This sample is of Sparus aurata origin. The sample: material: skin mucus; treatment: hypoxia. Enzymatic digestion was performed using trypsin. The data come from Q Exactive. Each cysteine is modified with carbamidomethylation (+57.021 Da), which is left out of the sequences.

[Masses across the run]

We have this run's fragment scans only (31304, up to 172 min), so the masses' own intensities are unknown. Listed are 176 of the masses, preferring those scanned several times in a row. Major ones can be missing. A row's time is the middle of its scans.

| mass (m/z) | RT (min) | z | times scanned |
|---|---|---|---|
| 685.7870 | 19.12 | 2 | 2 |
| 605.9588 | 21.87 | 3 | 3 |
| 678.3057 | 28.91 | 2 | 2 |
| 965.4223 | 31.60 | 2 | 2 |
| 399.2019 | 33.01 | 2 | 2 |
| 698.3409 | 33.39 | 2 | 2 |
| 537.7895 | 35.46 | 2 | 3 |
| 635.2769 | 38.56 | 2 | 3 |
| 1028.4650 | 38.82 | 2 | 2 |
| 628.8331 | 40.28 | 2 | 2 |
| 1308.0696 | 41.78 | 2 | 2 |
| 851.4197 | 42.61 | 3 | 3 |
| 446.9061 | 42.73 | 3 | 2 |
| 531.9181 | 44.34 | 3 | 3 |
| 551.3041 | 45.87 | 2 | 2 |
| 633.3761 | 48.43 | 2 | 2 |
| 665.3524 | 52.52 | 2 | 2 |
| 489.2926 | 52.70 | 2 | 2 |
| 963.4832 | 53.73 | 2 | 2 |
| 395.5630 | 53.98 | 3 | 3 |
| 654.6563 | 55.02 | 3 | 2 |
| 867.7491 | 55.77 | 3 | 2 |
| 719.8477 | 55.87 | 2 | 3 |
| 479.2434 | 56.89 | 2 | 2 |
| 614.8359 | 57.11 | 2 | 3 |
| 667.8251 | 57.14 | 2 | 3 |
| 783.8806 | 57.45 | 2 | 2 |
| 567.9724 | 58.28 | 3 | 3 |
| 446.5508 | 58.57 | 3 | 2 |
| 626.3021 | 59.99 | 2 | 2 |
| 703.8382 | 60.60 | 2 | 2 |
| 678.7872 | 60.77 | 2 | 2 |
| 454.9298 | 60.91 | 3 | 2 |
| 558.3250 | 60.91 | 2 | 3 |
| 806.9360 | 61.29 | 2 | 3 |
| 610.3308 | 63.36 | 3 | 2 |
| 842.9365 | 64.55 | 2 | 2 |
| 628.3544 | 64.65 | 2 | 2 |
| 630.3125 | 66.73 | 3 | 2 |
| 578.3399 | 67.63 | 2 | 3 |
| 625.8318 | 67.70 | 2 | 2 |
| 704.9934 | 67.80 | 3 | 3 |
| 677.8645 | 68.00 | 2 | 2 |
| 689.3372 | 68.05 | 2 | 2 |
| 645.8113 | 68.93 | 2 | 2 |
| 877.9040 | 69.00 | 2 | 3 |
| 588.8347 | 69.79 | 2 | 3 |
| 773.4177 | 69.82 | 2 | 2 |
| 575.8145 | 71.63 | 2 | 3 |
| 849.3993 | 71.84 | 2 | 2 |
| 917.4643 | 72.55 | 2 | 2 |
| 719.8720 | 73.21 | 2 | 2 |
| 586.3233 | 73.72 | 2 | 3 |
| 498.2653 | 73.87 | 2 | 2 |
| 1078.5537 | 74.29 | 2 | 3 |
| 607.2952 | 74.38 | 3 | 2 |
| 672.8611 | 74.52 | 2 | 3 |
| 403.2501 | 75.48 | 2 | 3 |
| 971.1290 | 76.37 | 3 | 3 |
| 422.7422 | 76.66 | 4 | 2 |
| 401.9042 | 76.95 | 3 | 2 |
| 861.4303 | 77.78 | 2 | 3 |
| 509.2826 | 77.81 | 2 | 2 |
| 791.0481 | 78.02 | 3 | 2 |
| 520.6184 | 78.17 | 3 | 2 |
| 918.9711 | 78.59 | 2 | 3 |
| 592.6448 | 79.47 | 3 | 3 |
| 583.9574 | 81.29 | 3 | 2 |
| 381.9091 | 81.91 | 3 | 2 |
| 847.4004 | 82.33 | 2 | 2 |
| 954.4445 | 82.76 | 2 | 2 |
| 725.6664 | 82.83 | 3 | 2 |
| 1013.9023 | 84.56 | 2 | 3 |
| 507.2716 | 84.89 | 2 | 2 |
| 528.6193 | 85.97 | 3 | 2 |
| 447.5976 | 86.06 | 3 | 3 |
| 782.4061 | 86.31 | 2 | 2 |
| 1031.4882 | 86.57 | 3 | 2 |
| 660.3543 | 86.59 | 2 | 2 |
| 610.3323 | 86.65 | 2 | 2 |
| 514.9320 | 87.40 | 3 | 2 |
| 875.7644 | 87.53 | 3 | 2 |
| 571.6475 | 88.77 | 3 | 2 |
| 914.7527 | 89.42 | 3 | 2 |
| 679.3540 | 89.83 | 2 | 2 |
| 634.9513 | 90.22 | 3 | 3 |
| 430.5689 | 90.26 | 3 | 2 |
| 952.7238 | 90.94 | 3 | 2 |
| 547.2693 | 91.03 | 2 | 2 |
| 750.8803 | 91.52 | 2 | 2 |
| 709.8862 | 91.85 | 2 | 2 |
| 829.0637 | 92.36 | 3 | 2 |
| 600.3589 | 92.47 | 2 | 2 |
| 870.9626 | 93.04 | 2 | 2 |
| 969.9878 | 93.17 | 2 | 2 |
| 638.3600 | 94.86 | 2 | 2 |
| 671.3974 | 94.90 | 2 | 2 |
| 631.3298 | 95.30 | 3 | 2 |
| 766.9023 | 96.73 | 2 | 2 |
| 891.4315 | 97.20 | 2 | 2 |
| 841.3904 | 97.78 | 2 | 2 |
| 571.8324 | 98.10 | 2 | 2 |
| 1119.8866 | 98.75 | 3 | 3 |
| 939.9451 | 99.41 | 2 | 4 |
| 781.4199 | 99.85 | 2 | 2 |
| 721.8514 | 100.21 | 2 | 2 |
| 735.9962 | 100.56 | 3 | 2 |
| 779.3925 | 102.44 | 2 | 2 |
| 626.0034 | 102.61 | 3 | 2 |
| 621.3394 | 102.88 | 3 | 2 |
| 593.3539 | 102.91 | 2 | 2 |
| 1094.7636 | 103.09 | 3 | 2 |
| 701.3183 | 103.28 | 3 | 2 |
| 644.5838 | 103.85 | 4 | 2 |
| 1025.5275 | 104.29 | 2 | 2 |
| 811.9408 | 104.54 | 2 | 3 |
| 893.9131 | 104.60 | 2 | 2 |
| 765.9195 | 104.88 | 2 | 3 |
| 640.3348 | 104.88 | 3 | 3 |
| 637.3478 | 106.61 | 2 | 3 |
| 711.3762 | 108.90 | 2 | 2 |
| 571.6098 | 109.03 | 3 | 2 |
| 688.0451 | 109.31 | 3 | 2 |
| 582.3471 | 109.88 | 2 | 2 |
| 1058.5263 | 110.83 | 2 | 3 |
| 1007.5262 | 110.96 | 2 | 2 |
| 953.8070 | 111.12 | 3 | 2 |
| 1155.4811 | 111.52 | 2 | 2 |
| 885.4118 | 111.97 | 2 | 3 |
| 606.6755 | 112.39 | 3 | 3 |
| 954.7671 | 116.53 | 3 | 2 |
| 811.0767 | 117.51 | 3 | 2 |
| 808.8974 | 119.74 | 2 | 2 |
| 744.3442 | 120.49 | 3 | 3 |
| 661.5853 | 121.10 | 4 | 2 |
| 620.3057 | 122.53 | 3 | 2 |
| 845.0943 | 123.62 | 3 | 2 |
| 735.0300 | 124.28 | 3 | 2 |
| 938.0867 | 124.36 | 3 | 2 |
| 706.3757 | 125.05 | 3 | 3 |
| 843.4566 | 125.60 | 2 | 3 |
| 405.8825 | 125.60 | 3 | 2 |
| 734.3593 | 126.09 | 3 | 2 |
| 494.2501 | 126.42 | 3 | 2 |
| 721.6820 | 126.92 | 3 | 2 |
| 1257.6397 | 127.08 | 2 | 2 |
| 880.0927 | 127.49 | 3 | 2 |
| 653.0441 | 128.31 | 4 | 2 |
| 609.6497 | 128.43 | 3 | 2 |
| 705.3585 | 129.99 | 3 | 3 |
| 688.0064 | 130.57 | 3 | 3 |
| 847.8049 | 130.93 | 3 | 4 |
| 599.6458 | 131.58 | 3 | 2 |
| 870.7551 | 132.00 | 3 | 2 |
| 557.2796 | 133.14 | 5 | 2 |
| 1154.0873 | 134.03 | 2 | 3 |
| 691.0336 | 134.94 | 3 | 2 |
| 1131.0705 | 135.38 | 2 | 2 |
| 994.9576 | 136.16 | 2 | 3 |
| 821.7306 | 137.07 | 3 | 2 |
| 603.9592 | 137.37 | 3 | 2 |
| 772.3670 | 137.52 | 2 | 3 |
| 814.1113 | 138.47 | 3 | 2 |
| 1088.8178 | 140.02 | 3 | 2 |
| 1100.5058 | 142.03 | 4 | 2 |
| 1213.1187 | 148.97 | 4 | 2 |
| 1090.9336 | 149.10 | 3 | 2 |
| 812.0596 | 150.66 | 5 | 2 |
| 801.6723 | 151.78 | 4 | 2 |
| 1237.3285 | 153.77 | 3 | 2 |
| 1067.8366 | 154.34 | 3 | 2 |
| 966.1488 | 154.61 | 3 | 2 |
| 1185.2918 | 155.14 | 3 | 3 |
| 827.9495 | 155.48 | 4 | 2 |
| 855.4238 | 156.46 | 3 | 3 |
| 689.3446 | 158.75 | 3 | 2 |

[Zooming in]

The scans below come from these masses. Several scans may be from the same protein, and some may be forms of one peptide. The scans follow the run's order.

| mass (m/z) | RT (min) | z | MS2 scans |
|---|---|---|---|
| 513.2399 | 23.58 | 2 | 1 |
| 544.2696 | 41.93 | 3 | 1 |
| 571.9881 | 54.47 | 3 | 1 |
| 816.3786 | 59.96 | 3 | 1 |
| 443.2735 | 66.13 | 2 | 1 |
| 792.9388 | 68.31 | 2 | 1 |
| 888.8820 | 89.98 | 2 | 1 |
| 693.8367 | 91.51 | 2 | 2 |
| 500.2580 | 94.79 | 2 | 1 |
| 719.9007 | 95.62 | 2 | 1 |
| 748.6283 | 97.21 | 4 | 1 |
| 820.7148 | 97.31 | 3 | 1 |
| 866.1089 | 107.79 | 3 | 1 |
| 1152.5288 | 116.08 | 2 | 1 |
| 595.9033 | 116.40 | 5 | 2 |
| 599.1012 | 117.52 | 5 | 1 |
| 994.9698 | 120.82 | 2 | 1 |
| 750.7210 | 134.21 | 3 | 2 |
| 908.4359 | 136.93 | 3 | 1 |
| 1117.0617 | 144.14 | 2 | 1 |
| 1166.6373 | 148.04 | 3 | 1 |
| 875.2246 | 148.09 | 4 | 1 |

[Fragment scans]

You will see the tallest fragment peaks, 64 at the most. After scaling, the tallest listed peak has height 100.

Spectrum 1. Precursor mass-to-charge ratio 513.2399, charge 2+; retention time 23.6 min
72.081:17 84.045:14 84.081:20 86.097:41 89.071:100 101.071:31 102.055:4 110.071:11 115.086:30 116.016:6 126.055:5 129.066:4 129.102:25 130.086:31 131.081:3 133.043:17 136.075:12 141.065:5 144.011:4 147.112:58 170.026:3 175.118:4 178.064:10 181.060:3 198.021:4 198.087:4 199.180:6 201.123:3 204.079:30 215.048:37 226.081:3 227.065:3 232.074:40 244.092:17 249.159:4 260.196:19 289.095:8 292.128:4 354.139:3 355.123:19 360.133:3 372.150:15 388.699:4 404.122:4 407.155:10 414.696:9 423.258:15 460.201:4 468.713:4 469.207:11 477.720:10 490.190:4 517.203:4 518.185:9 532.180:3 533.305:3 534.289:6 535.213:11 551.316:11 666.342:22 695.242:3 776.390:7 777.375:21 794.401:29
Matches:
  ACQDQYIK [99%]
Protein: Fructose-bisphosphate aldolase (ALDOA, A0A671VEZ0)
Peak annotations: 84.045 imm Q-NH3, 84.081 imm K-NH3, 86.097 imm L/I, 101.071 imm Q, 129.102 y1-H2O, 130.086 y1-NH3, 133.043 imm C(cam), 136.075 imm Y, 147.112 y1, 204.079 a2, 232.074 b2, 244.092 internal QD, 260.196 y2, 289.095 internal CQ, 292.128 internal QY, 360.133 b3, 372.150 internal QDQ, 388.699 y6-H2O²⁺, 404.122 internal CQD, 407.155 internal DQY, 423.258 y3, 468.713 y7-H2O²⁺, 469.207 y7-NH3²⁺, 477.720 y7²⁺, 532.180 internal CQDQ, 533.305 y4-H2O, 534.289 y4-NH3, 535.213 internal QDQY, 551.316 y4, 666.342 y5, 776.390 y6-H2O, 777.375 y6-NH3, 794.401 y6

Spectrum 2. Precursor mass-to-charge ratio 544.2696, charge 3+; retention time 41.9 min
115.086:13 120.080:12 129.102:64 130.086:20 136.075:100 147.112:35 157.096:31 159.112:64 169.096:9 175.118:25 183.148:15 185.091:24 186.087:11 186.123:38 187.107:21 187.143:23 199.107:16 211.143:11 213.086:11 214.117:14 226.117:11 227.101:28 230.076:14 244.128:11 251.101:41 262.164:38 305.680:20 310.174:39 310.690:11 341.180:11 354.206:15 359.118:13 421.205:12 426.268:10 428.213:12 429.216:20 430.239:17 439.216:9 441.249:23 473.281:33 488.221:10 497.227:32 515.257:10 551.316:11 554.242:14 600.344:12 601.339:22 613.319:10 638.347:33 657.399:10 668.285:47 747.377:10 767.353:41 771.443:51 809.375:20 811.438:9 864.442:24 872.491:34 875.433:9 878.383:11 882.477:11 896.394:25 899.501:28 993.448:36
Matches:
  SPDKPLPEVNDEYK [99%]
Protein: Small RNA binding exonuclease protection factor La (SSB, A0A671YSQ5)
Peak annotations: 129.102 y1-H2O, 130.086 y1-NH3, 136.075 imm Y, 147.112 y1, 157.096 a2, 185.091 b2, 310.174 y2, 341.180 internal PDK, 359.118 internal NDE, 421.205 y3-H2O, 428.213 b4, 439.216 y3, 488.221 y8-H2O²⁺, 497.227 y8²⁺, 515.257 y13³⁺, 551.316 internal PDKPL, 554.242 y4, 638.347 b6, 668.285 y5, 767.353 y6, 864.442 b8, 878.383 y7-H2O, 896.394 y7, 993.448 y8

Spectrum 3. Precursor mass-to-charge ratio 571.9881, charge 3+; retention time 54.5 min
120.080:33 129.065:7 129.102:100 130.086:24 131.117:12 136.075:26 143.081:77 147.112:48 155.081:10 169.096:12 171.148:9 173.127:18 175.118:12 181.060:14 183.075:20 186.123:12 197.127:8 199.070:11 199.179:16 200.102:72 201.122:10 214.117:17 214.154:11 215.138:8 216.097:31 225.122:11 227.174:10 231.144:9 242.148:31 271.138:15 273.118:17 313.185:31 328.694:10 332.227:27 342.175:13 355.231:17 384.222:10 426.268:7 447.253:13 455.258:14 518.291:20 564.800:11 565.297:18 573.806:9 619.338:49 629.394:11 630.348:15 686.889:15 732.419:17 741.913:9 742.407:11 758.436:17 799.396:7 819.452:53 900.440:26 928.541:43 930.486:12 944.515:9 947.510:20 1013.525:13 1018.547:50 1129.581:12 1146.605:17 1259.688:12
Matches:
  AAAQLLQAQSLTAN[+0.9840]GKK [99%]
Protein: Septin (SEPTIN10, A0A671WK05)
Peak annotations: 129.102 y1-H2O, 130.086 y1-NH3, 143.081 b2, 147.112 y1, 173.127 internal SL-CO, 186.123 a3, 197.127 internal LT-H2O, 199.179 internal LL-CO, 200.102 internal AQ, 201.122 internal SL, 214.117 b3, 214.154 internal QL-CO, 215.138 internal LT, 216.097 internal QS, 227.174 internal LL, 242.148 internal QL, 271.138 internal AAQ, 313.185 internal AQL, 332.227 y3, 342.175 b4, 355.231 internal QLL, 384.222 internal AAQL, 426.268 internal AQLL, 447.253 y4, 455.258 b5, 518.291 y5, 564.800 y11-H2O²⁺, 565.297 y11-NH3²⁺, 573.806 y11²⁺, 619.338 y6, 630.348 y12²⁺, 686.889 y13²⁺, 732.419 y7, 741.913 y14-H2O²⁺, 742.407 y14-NH3²⁺, 819.452 y8, 930.486 y9-NH3, 947.510 y9, 1018.547 y10, 1129.581 y11-NH3, 1146.605 y11, 1259.688 y12

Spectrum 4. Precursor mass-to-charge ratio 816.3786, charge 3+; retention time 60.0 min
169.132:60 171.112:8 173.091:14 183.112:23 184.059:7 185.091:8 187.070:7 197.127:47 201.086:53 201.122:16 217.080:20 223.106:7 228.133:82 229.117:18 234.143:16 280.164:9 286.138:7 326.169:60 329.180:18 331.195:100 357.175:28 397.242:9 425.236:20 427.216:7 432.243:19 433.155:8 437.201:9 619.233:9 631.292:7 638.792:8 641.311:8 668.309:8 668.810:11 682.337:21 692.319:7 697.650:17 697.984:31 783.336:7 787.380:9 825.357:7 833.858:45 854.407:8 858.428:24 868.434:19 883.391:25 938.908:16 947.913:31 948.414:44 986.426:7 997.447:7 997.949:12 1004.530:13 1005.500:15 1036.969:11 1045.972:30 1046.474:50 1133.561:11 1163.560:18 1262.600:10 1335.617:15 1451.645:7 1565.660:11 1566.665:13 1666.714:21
Matches:
  GVAEPVEVTDNGDGTHSVSYTPSK with an M+1 precursor [90%]
Protein: Filamin B (FLNB, A0A671XMJ7)
Peak annotations: 228.133 b3, 234.143 y2, 286.138 internal TPS, 326.169 internal EPV, 329.180 a4, 331.195 y3, 357.175 b4, 425.236 internal PVEV, 432.243 y4, 437.201 internal SVSY, 641.311 internal PVEVTD, 668.309 y13²⁺, 668.810 y13²⁺ 13C, 682.337 b7, 868.434 y8, 938.908 y18-NH3²⁺, 1005.500 y9, 1036.969 y20-NH3²⁺, 1163.560 y11, 1335.617 y13

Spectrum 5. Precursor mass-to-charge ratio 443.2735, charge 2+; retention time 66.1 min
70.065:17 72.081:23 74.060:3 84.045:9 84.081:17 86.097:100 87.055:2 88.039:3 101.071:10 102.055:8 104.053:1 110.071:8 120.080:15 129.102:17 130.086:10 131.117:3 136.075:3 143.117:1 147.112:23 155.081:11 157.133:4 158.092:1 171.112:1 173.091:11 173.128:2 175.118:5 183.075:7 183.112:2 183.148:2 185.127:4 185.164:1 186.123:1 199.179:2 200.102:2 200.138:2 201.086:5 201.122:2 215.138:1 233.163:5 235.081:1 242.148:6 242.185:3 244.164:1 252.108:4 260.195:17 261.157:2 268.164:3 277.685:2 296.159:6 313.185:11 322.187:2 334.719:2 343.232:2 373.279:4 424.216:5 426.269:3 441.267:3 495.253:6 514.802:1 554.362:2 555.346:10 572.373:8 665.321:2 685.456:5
Matches:
  EALQAILK [99%]
Protein: Inter-alpha-trypsin inhibitor heavy chain H3 (ITIH3, A0A671VC43)
Peak annotations: 84.045 imm E-H2O, 84.081 imm K-NH3, 86.097 imm L/I, 101.071 imm Q, 102.055 a1, 129.102 y1-H2O, 130.086 y1-NH3, 147.112 y1, 157.133 internal AL-CO, 173.091 a2, 183.075 b2-H2O, 185.127 internal AL, 200.102 internal QA, 201.086 b2, 242.148 internal LQ, 242.185 y2-H2O, 260.195 y2, 296.159 b3-H2O, 313.185 internal ALQ, 334.719 y6-NH3²⁺, 343.232 y6²⁺, 373.279 y3, 424.216 b4-H2O, 426.269 internal LQAI, 495.253 b5-H2O, 555.346 y5-NH3, 572.373 y5, 685.456 y6

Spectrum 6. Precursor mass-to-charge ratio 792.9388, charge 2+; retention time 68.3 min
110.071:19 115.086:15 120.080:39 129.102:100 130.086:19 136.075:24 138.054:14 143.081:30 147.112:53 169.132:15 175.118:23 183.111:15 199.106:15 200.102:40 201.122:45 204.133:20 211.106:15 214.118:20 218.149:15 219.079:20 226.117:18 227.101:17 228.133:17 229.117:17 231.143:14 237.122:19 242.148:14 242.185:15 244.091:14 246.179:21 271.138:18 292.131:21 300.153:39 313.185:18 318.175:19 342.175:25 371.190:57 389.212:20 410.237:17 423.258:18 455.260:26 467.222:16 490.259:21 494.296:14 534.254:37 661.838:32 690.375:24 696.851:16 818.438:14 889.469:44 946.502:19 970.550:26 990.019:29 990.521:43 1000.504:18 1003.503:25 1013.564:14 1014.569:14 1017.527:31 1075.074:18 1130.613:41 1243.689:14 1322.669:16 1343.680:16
Compared with scan 3, this peptide measures about 129.08 Da lighter. Shared peaks include that scan's b2, b3, b4, b5 and y1. Moved by the same mass: that scan's y4 to 318.175 (y3 here), y5 to 389.212 (y4 here), y6 to 490.259 (y5 here), y8 to 690.375 (y7 here), y9 to 818.438 (y8 here).
Matches:
  AAAQLLQAQSLTANGK [99%]
Protein: Septin (SEPTIN10, A0A671WK05)
Peak annotations: 115.086 a2, 129.102 y1-H2O, 130.086 y1-NH3, 143.081 b2, 147.112 y1, 204.133 y2, 214.118 b3, 271.138 internal AAQ, 313.185 internal AQL, 318.175 y3, 342.175 b4, 389.212 y4, 455.260 b5, 490.259 y5, 690.375 y7, 818.438 y8, 889.469 y9, 1000.504 y10-NH3, 1017.527 y10, 1130.613 y11, 1243.689 y12

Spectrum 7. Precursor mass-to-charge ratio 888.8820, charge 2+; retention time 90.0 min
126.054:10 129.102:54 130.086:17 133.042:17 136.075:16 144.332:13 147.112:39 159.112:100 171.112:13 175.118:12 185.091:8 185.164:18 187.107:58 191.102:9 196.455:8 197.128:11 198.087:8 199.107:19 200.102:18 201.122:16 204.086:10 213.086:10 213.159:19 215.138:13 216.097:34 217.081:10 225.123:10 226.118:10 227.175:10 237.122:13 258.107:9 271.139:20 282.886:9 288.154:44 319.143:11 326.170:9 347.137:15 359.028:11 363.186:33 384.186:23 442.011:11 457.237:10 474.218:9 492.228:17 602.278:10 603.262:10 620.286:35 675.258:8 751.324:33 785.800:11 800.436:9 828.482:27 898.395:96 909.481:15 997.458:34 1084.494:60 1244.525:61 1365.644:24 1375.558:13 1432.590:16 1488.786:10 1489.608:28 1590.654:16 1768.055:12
Matches:
  SVTGGMCSVFMQESEK [99%]
Protein: Transcription elongation factor SPT5 (SUPT5H, A0A671TUX4)
Peak annotations: 129.102 y1-H2O, 130.086 y1-NH3, 133.042 imm C(cam), 147.112 y1, 159.112 a2, 187.107 b2, 198.087 internal TGG-H2O, 201.122 internal VT, 216.097 internal TGG, 217.081 internal ES, 258.107 internal QE, 288.154 b3, 347.137 internal CSV, 363.186 y3, 384.186 b5-H2O, 474.218 y4-H2O, 492.228 y4, 602.278 y5-H2O, 603.262 y5-NH3, 620.286 y5, 675.258 b7-H2O, 751.324 y6, 898.395 y7, 997.458 y8, 1084.494 y9, 1244.525 y10, 1375.558 y11, 1432.590 y12, 1489.608 y13, 1590.654 y14

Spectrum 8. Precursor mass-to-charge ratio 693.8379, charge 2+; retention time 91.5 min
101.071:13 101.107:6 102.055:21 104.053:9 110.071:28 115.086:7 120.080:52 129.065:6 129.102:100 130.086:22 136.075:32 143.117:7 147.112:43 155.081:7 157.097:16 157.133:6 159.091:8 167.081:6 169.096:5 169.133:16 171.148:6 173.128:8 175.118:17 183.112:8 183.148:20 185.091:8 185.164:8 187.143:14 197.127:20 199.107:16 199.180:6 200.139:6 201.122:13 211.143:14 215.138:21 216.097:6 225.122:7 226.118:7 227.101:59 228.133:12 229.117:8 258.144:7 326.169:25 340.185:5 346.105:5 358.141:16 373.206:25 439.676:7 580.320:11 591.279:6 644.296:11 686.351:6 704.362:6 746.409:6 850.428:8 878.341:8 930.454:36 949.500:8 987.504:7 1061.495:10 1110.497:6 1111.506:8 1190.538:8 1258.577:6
Matches:
  VPEMPEISMPEK [99%]
Protein: Vitellogenin domain-containing protein (apobb.1, A0A671W886)
Peak annotations: 101.107 imm K, 102.055 imm E, 104.053 imm M, 129.102 y1-H2O, 130.086 y1-NH3, 147.112 y1, 169.133 a2, 197.127 b2, 258.144 y2-H2O, 326.169 b3, 340.185 internal PEI, 358.141 internal PEM, 373.206 y3, 591.279 y5, 644.296 y11²⁺, 686.351 y6-H2O, 704.362 y6, 930.454 y8, 1061.495 y9, 1111.506 b10, 1190.538 y10

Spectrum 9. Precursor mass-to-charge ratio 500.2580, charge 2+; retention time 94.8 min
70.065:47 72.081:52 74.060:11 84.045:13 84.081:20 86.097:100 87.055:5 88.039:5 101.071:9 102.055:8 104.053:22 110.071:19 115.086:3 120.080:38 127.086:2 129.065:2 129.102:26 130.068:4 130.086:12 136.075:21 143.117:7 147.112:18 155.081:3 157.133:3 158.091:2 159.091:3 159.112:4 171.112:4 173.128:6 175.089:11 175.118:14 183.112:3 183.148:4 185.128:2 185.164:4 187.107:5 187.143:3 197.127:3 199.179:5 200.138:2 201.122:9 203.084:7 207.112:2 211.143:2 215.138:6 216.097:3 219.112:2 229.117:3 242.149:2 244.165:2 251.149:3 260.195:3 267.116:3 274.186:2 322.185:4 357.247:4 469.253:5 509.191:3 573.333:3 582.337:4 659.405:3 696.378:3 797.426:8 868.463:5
Matches:
  MATNLFFR [99%]
Protein: a variant or close relative of Alpha-2-macroglobulin domain-containing protein (LOC115568597, A0A671V1M2)
Peak annotations: 74.060 imm T, 86.097 imm L/I, 87.055 imm N, 104.053 imm M, 120.080 imm F, 158.091 y1-NH3, 175.089 a2, 175.118 y1, 203.084 b2, 322.185 y2, 469.253 y3, 582.337 y4, 696.378 y5, 797.426 y6, 868.463 y7

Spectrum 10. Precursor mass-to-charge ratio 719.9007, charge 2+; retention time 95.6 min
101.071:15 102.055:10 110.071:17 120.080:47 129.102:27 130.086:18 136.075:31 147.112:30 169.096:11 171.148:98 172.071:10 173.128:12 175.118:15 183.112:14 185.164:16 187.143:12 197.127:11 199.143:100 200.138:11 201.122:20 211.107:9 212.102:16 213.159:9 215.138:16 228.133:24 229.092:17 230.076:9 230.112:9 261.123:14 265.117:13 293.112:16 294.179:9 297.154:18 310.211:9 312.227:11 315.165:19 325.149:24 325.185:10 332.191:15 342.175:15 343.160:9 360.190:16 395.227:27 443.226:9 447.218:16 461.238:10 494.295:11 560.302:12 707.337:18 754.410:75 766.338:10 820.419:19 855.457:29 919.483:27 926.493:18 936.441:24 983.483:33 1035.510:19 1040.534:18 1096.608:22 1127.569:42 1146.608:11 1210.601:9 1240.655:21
Matches:
  VVLSNATPYVTFK [99%]
Protein: Pyridine nucleotide-disulfide oxidoreductase domain-containing protein 2 (pyroxd2, A0A671VYA8)
Peak annotations: 120.080 imm F, 129.102 y1-H2O, 130.086 y1-NH3, 136.075 imm Y, 147.112 y1, 171.148 a2, 173.128 internal LS-CO, 183.112 internal LS-H2O, 185.164 internal VL-CO, 199.143 b2, 201.122 internal LS, 213.159 internal VL, 261.123 internal PY, 294.179 y2, 297.154 internal LSN-H2O, 312.227 b3, 315.165 internal LSN, 360.190 internal PYV, 395.227 y3, 461.238 internal TPYV, 494.295 y4, 754.410 y6, 855.457 y7, 926.493 y8, 1040.534 y9, 1127.569 y10, 1240.655 y11
Further peaks fit a co-eluting peptide: INGGIYLM[+15.9949]IDNAK (2+, m/z 719.37): 228.133 b2, 332.191 y3, 342.175 b4, 447.218 y4, 560.302 y5, 707.337 y6, 820.419 y7, 983.483 y8, 1210.601 y11

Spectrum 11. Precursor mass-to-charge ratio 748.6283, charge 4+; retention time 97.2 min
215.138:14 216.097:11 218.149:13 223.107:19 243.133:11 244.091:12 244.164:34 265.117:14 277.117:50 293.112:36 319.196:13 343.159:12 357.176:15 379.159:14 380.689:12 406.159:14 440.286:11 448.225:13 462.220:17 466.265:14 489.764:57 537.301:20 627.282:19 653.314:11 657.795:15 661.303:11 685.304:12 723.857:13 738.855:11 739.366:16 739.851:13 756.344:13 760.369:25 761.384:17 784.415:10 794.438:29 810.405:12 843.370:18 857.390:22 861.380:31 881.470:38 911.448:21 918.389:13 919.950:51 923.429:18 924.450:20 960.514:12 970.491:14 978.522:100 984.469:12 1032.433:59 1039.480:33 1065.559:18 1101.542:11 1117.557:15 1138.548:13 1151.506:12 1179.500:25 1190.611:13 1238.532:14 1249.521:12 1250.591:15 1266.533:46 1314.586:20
Matches:
  ALSDHHVYLEGTLLKPNM[+15.9949]VTAGHSCPK [90%]
Protein: Fructose-bisphosphate aldolase (ALDOA, A0A671VEZ0)
Peak annotations: 244.164 y2, 343.159 y6²⁺, 380.689 b7²⁺, 462.220 b8²⁺, 653.314 b12-H2O²⁺, 657.795 y12²⁺, 661.303 b6, 685.304 y6, 756.344 y7, 760.369 b7, 857.390 y8, 923.429 b8, 1250.591 y12-CH4SO, 1314.586 y12

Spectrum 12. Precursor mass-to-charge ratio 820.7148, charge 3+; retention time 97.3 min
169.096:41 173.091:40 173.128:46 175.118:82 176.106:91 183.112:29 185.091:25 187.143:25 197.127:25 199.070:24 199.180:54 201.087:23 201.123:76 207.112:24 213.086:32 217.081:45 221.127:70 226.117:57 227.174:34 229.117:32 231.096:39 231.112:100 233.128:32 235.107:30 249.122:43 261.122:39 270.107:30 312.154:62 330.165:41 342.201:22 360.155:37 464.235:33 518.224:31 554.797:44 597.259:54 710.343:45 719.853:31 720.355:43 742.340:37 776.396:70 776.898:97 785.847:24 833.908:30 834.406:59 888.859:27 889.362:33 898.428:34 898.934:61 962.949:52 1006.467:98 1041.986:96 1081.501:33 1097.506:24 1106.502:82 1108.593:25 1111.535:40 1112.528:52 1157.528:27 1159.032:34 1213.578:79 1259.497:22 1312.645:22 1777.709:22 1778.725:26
Matches:
  FTEASEEDISQDEPYLQFRR [99%]
Protein: FERM domain-containing protein 8 (FRMD8, A0A671U5U7)
Peak annotations: 175.118 y1, 221.127 a2, 231.112 b2-H2O, 249.122 b2, 360.155 b3-H2O, 518.224 b5-H2O, 554.797 y8²⁺, 719.853 y11²⁺, 720.355 y11²⁺ 13C, 776.396 y12²⁺, 776.898 y12²⁺ 13C, 833.908 y13²⁺, 834.406 y13²⁺ 13C, 898.428 y14²⁺, 898.934 y14²⁺ 13C, 962.949 y15²⁺, 1006.467 y16²⁺, 1041.986 y17²⁺, 1097.506 y18-H2O²⁺, 1106.502 y18²⁺, 1108.593 y8

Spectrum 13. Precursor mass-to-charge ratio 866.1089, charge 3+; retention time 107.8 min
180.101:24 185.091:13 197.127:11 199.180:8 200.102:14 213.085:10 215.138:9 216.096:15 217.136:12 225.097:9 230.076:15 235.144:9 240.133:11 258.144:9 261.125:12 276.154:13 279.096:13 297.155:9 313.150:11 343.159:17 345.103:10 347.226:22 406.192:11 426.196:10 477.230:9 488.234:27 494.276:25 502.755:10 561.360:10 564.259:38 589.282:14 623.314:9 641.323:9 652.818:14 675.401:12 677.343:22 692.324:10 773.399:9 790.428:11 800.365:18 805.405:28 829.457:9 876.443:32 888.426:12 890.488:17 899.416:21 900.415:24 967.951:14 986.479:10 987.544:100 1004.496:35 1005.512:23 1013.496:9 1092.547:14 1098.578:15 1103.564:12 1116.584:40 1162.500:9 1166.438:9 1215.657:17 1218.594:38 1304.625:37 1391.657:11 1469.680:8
Matches:
  GLYKDDIAQVDYVEPSQNTISLK [99%]
Protein: Transcription elongation factor SPT5 (SUPT5H, A0A671TUX4)
Peak annotations: 185.091 internal PS, 197.127 internal TI-H2O, 200.102 internal AQ, 215.138 internal TI, 216.096 internal SQ, 279.096 internal DY, 313.150 internal PSQ, 343.159 internal QVD, 347.226 y3, 477.230 internal VDYV, 494.276 y9²⁺, 502.755 b9²⁺, 561.360 y5, 641.323 internal PSQNTI, 675.401 y6, 692.324 b6, 805.405 b7, 876.443 b8, 888.426 b16-H2O²⁺, 890.488 y8, 987.544 y9, 1004.496 b9, 1098.578 y10-H2O, 1103.564 b10, 1116.584 y10, 1215.657 y11, 1218.594 b11

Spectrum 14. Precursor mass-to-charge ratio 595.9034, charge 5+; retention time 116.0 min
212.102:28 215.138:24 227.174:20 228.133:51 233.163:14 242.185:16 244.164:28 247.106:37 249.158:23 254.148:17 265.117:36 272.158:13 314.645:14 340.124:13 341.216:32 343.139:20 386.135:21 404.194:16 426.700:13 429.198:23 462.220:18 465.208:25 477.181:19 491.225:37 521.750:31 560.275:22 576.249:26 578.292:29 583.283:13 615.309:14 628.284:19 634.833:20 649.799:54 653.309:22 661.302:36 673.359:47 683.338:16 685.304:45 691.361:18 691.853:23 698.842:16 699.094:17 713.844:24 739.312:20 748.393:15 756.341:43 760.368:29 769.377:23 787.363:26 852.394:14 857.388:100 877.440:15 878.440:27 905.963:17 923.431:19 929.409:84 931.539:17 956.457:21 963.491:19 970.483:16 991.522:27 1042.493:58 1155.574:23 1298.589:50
Against scan 11, this peptide measures about 16.00 Da lighter. The peaks in common include scan 11's b6, b7, b8, b8²⁺, y2, y6, y7 and y8. Shifted by that mass, divided by the ion's charge: scan 11's y12 to 1298.589, y12²⁺ to 649.799.
Matches:
  ALSDHHVYLEGTLLKPNMVTAGHSCPK [99%]
Protein: Fructose-bisphosphate aldolase (ALDOA, A0A671VEZ0)
Peak annotations: 212.102 internal PN, 215.138 internal TL, 227.174 internal LL, 242.185 internal LK, 244.164 y2, 254.148 b3-H2O, 272.158 b3, 314.645 y5²⁺, 340.124 internal SDH, 343.139 internal PNM, 404.194 y3, 429.198 y8²⁺, 462.220 b8²⁺, 477.181 internal SDHH, 491.225 y4, 583.283 b10²⁺, 628.284 y5, 649.799 y12²⁺, 653.309 b12-H2O²⁺, 661.302 b6, 685.304 y6, 713.844 y13²⁺, 739.312 y7-NH3, 756.341 y7, 760.368 b7, 857.388 y8, 905.963 y17²⁺, 923.431 b8, 956.457 y9, 970.483 y18²⁺, 1298.589 y12
Further peaks fit a co-eluting peptide: EYLNLLICEENHLK (3+, m/z 596.64): 769.377 y6, 929.409 y7, 1042.493 y8, 1155.574 y9

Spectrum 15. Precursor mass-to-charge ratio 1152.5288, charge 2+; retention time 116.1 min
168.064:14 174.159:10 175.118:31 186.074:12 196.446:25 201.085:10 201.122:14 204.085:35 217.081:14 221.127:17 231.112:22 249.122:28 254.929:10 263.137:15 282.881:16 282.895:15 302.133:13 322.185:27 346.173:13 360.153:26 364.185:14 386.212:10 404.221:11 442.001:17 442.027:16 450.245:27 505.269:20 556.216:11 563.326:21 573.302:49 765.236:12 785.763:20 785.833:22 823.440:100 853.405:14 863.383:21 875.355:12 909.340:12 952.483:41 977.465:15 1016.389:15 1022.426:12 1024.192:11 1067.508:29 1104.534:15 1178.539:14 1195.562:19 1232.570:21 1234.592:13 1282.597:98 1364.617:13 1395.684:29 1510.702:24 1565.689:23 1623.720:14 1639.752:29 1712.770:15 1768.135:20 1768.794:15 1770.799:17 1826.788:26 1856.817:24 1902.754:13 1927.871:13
Matches:
  FTEASEEDISQDEPYLQFR [90%]
Protein: FERM domain-containing protein 8 (FRMD8, A0A671U5U7)
Peak annotations: 175.118 y1, 201.085 internal EA, 201.122 internal IS, 217.081 internal SE, 221.127 a2, 231.112 b2-H2O, 249.122 b2, 302.133 internal TEA, 322.185 y2, 360.153 b3-H2O, 450.245 y3, 563.326 y4, 823.440 y6, 909.340 b8, 952.483 y7, 1022.426 b9, 1067.508 y8, 1178.539 y9-NH3, 1195.562 y9, 1282.597 y10, 1395.684 y11, 1510.702 y12, 1639.752 y13, 1768.794 y14

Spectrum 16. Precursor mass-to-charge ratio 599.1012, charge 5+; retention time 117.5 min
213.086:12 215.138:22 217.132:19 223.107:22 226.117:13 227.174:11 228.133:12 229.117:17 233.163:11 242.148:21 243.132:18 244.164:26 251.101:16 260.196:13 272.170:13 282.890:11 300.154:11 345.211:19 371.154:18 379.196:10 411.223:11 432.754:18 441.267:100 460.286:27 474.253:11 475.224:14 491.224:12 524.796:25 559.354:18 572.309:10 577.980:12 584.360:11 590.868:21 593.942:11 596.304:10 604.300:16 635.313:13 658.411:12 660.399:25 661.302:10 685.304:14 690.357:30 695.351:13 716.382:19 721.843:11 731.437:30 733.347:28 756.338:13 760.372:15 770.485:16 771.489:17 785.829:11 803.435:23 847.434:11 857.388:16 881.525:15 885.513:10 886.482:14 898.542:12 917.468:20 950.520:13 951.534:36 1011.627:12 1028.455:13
The same neutral mass as scan 11, at another charge, but 20 min later. The peaks in common include that scan's b6, b7, y2, y6, y7 and y8.
Matches:
  ALSDHHVYLEGTLLKPNM[+15.9949]VTAGHSCPK [90%]
Protein: Fructose-bisphosphate aldolase (ALDOA, A0A671VEZ0)
Peak annotations: 244.164 y2, 491.224 y4, 661.302 b6, 685.304 y6, 690.357 y19³⁺, 721.843 y13²⁺, 756.338 y7, 760.372 b7, 857.388 y8

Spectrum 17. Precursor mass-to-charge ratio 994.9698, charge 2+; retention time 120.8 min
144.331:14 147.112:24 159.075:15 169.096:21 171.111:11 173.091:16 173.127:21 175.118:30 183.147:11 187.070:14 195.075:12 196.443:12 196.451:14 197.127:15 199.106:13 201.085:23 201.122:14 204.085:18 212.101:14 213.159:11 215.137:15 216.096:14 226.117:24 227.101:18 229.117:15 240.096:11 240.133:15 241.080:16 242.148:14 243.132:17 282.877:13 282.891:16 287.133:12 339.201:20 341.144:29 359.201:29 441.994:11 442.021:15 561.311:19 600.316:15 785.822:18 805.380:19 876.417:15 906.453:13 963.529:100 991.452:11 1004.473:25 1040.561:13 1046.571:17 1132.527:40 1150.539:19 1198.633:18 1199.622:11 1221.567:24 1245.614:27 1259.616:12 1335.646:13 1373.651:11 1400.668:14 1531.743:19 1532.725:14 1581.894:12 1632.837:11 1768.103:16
Matches:
  AEEGAGTQLQQAEDWLSR [99%]
Protein: Ethylmalonyl-CoA decarboxylase (ECHDC1, A0A671XB29)
Peak annotations: 173.091 a2, 175.118 y1, 201.085 b2, 287.133 internal GTQ, 561.311 y4, 805.380 y6, 876.417 y7, 1004.473 y8, 1132.527 y9, 1245.614 y10, 1531.743 y13

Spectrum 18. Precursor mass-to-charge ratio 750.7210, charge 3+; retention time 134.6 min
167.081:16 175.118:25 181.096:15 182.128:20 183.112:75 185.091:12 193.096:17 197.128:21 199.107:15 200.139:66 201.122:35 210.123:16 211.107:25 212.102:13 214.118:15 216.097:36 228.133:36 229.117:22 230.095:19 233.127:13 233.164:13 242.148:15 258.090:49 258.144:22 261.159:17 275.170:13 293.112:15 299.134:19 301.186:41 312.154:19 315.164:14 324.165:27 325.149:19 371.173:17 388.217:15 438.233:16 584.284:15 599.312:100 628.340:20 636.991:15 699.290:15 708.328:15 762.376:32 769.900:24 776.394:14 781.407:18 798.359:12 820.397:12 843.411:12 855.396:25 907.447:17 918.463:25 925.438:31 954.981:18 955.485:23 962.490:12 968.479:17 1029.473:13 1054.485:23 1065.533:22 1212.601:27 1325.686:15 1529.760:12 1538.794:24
Matches:
  QVNPCIGGVIFFHETLYQK [99%]
Protein: Fructose-bisphosphate aldolase (ALDOA, A0A671VEZ0)
Peak annotations: 200.139 a2, 210.123 b2-H2O, 211.107 b2-NH3, 214.118 internal GGV, 228.133 b2, 258.144 y2-NH3, 275.170 y2, 324.165 b3-H2O, 325.149 b3-NH3, 371.173 internal PCI, 438.233 y3, 584.284 internal PCIGGV, 636.991 y16³⁺, 769.900 y13²⁺, 781.407 y6, 907.447 b9-H2O, 918.463 y7, 954.981 y16²⁺, 955.485 y16²⁺ 13C, 1065.533 y8, 1212.601 y9, 1325.686 y10, 1538.794 y13

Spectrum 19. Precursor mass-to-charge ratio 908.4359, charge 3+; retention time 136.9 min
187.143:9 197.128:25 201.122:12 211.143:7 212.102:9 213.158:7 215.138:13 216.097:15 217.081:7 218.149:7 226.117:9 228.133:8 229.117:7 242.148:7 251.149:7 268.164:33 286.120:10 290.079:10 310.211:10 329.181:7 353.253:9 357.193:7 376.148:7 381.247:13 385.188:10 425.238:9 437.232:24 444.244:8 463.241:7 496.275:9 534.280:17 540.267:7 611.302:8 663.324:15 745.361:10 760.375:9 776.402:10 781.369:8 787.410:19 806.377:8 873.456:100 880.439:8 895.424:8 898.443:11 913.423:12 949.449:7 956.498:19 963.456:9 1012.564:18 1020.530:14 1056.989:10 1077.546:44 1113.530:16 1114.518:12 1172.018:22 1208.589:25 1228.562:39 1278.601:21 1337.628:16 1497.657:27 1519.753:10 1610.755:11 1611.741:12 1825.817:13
Matches:
  HGADYAKDYFTDLITNDSINFFR [60%]
  other [40%]
Protein: Sulfatase 1 (SULF1, A0A671YB83), if the peptide is right
Peak annotations: 880.439 y7-H2O, 898.443 y7, 913.423 b16²⁺, 1113.530 y9, 1208.589 y10-H2O, 1497.657 b13, 1610.755 b14, 1825.817 b16

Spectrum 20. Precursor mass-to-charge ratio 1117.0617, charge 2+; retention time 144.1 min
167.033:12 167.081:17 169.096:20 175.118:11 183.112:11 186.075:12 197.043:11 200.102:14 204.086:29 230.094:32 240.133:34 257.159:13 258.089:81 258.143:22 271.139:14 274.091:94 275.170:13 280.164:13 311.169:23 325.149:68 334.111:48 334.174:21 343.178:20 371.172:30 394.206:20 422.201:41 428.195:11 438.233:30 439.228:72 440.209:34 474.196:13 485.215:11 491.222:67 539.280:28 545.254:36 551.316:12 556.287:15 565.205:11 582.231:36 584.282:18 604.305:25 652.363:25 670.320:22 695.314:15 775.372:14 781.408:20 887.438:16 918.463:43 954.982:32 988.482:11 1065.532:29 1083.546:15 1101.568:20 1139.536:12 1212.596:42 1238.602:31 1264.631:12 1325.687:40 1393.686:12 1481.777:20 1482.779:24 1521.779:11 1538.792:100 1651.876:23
Against scan 18, the neutral mass is about 17.03 Da lighter. Recurring here: scan 18's y3, y6, y7, y8, y9, y10, y13 and y16²⁺.
Matches:
  [-17.0265]-QVNPCIGGVIFFHETLYQK [99%]
Protein: Fructose-bisphosphate aldolase (ALDOA, A0A671VEZ0)
Peak annotations: 183.112 a2, 257.159 y2-H2O, 258.143 y2-NH3, 275.170 y2, 311.169 internal VNP, 325.149 b3, 371.172 internal PCI, 394.206 a4, 422.201 b4, 428.195 internal PCIG, 438.233 y3, 485.215 internal NPCI, 551.316 y4, 565.205 b5-NH3, 582.231 b5, 584.282 internal PCIGGV, 652.363 y5, 695.314 b6, 781.408 y6, 918.463 y7, 954.982 y16²⁺, 1065.532 y8, 1212.596 y9, 1325.687 y10, 1481.777 y12, 1482.779 y12 13C, 1521.779 y13-NH3, 1538.792 y13, 1651.876 y14

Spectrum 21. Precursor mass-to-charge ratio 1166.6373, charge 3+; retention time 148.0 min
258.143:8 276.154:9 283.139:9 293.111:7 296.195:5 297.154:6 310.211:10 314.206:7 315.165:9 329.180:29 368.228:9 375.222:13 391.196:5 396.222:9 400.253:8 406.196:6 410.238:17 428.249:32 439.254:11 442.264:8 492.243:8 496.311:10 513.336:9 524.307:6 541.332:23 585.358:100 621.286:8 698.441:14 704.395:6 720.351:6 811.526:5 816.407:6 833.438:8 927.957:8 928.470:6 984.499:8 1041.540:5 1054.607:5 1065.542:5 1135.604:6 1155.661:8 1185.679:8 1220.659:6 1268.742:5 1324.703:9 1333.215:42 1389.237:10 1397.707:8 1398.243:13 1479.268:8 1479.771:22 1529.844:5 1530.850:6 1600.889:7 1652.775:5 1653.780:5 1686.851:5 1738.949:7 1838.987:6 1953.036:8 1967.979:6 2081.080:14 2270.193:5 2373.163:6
Matches:
  IVTNIYEPQGIAFVNTHANFLTNELLPLVEK [90%]
Protein: Inter-alpha-trypsin inhibitor heavy chain H3 (ITIH3, A0A671VC43)
Peak annotations: 258.143 y2-H2O, 276.154 y2, 283.139 internal PQG, 293.111 internal YE, 296.195 b3-H2O, 297.154 internal VTN-H2O, 310.211 internal PLV, 314.206 b3, 315.165 internal VTN, 329.180 internal TNI, 375.222 y3, 391.196 internal NIY, 396.222 internal PQGI, 400.253 a4, 406.196 internal IYE, 410.238 b4-H2O, 428.249 b4, 439.254 internal PLVE, 492.243 internal TNIY, 513.336 a5, 524.307 b5-NH3, 541.332 b5, 585.358 y5, 698.441 y6, 704.395 b6, 811.526 y7, 816.407 b7-NH3, 833.438 b7, 1054.607 y9, 1135.604 y20²⁺, 1155.661 y10, 1220.659 y22²⁺, 1268.742 y11, 1324.703 y24-NH3²⁺, 1333.215 y24²⁺, 1479.268 y26²⁺, 1479.771 y26²⁺ 13C, 1529.844 y13, 1530.850 y13 13C, 1600.889 y14, 1838.987 y16, 1953.036 y17, 2270.193 y20

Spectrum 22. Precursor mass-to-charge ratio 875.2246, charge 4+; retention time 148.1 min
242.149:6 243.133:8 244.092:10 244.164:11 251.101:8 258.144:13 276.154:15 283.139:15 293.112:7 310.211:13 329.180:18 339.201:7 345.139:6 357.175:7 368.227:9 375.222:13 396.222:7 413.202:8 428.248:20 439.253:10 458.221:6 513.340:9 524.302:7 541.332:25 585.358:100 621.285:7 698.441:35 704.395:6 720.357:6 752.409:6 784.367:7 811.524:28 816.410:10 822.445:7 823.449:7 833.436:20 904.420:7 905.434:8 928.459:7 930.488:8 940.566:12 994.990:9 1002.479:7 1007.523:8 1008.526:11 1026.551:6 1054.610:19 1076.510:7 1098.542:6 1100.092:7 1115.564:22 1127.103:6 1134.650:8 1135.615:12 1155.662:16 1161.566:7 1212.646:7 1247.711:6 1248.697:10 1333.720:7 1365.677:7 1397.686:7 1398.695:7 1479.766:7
Same neutral mass as scan 21, at another charge and at about the same time. The peaks in common include scan 21's y2, y3, y5, y6, y7, y9, y10 and y20²⁺.
Matches:
  IVTNIYEPQGIAFVNTHANFLTNELLPLVEK [99%]
Protein: Inter-alpha-trypsin inhibitor heavy chain H3 (ITIH3, A0A671VC43)
Peak annotations: 242.149 internal GIA, 243.133 internal EL, 244.092 internal NE, 258.144 y2-H2O, 276.154 y2, 283.139 internal PQG, 293.112 internal YE, 310.211 internal PLV, 329.180 internal TNI, 345.139 internal TNE, 357.175 internal NEL, 375.222 y3, 396.222 internal PQGI, 428.248 b4, 439.253 internal PLVE, 458.221 internal LTNE, 513.340 a5, 524.302 b5-NH3, 541.332 b5, 585.358 y5, 698.441 y6, 704.395 b6, 811.524 y7, 816.410 b7-NH3, 833.436 b7, 930.488 b8, 940.566 y8, 1026.551 y18²⁺, 1054.610 y9, 1098.542 b10-NH3, 1100.092 y19²⁺, 1115.564 b10, 1127.103 y20-NH3²⁺, 1135.615 y20²⁺, 1155.662 y10

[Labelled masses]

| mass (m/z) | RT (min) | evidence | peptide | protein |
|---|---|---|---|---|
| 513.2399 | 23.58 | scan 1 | ACQDQYIK | ALDOA |
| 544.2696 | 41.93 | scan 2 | SPDKPLPEVNDEYK | SSB |
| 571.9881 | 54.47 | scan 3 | AAAQLLQAQSLTAN[+0.9840]GKK | SEPTIN10 |
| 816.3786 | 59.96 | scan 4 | GVAEPVEVTDNGDGTHSVSYTPSK with an M+1 precursor | FLNB |
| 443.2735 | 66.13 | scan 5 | EALQAILK | ITIH3 |
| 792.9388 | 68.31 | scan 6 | AAAQLLQAQSLTANGK | SEPTIN10 |
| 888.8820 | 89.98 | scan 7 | SVTGGMCSVFMQESEK | SUPT5H |
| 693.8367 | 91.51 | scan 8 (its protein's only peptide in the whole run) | VPEMPEISMPEK | apobb.1 (rests on one peptide) |
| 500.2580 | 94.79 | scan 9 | MATNLFFR | a variant or close relative of Alpha-2-macroglobulin domain-containing protein (A0A671V1M2) |
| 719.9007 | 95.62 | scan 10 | VVLSNATPYVTFK | pyroxd2 |
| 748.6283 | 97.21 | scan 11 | ALSDHHVYLEGTLLKPNM[+15.9949]VTAGHSCPK | ALDOA |
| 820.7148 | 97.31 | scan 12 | FTEASEEDISQDEPYLQFRR | FRMD8 |
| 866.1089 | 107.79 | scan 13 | GLYKDDIAQVDYVEPSQNTISLK | SUPT5H |
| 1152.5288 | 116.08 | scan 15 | FTEASEEDISQDEPYLQFR | FRMD8 |
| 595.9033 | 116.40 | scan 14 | ALSDHHVYLEGTLLKPNMVTAGHSCPK | ALDOA |
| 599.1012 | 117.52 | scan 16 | ALSDHHVYLEGTLLKPNM[+15.9949]VTAGHSCPK | ALDOA |
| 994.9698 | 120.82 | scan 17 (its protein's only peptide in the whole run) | AEEGAGTQLQQAEDWLSR | ECHDC1 (rests on one peptide) |
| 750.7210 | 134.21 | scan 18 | QVNPCIGGVIFFHETLYQK | ALDOA |
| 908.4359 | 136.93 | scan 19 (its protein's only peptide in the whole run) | HGADYAKDYFTDLITNDSINFFR (uncertain) | SULF1, if the peptide is right (rests on one peptide) |
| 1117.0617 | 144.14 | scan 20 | [-17.0265]-QVNPCIGGVIFFHETLYQK | ALDOA |
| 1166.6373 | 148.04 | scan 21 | IVTNIYEPQGIAFVNTHANFLTNELLPLVEK | ITIH3 |
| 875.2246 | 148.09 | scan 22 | IVTNIYEPQGIAFVNTHANFLTNELLPLVEK | ITIH3 |

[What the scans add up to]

- Scans 1, 11, 14, 16, 18 and 20: 3 peptides of Fructose-bisphosphate aldolase (ALDOA, A0A671VEZ0). These scans cover residues 69-87, 216-242 and 323-330 of its 364 residues.
- Scans 3 and 6: 2 peptides of Septin (SEPTIN10, A0A671WK05). These scans cover residues 401-417 of its 431 residues.
- Scans 5, 21 and 22: 2 peptides of Inter-alpha-trypsin inhibitor heavy chain H3 (ITIH3, A0A671VC43). These scans cover residues 198-228 and 319-326 of its 886 residues.
- Scans 7 and 13: 2 peptides of Transcription elongation factor SPT5 (SUPT5H, A0A671TUX4). These scans cover residues 285-307 and 1010-1025 of its 1090 residues.
- Scans 12 and 15: 2 peptides of FERM domain-containing protein 8 (FRMD8, A0A671U5U7). These scans cover residues 110-129 of its 472 residues.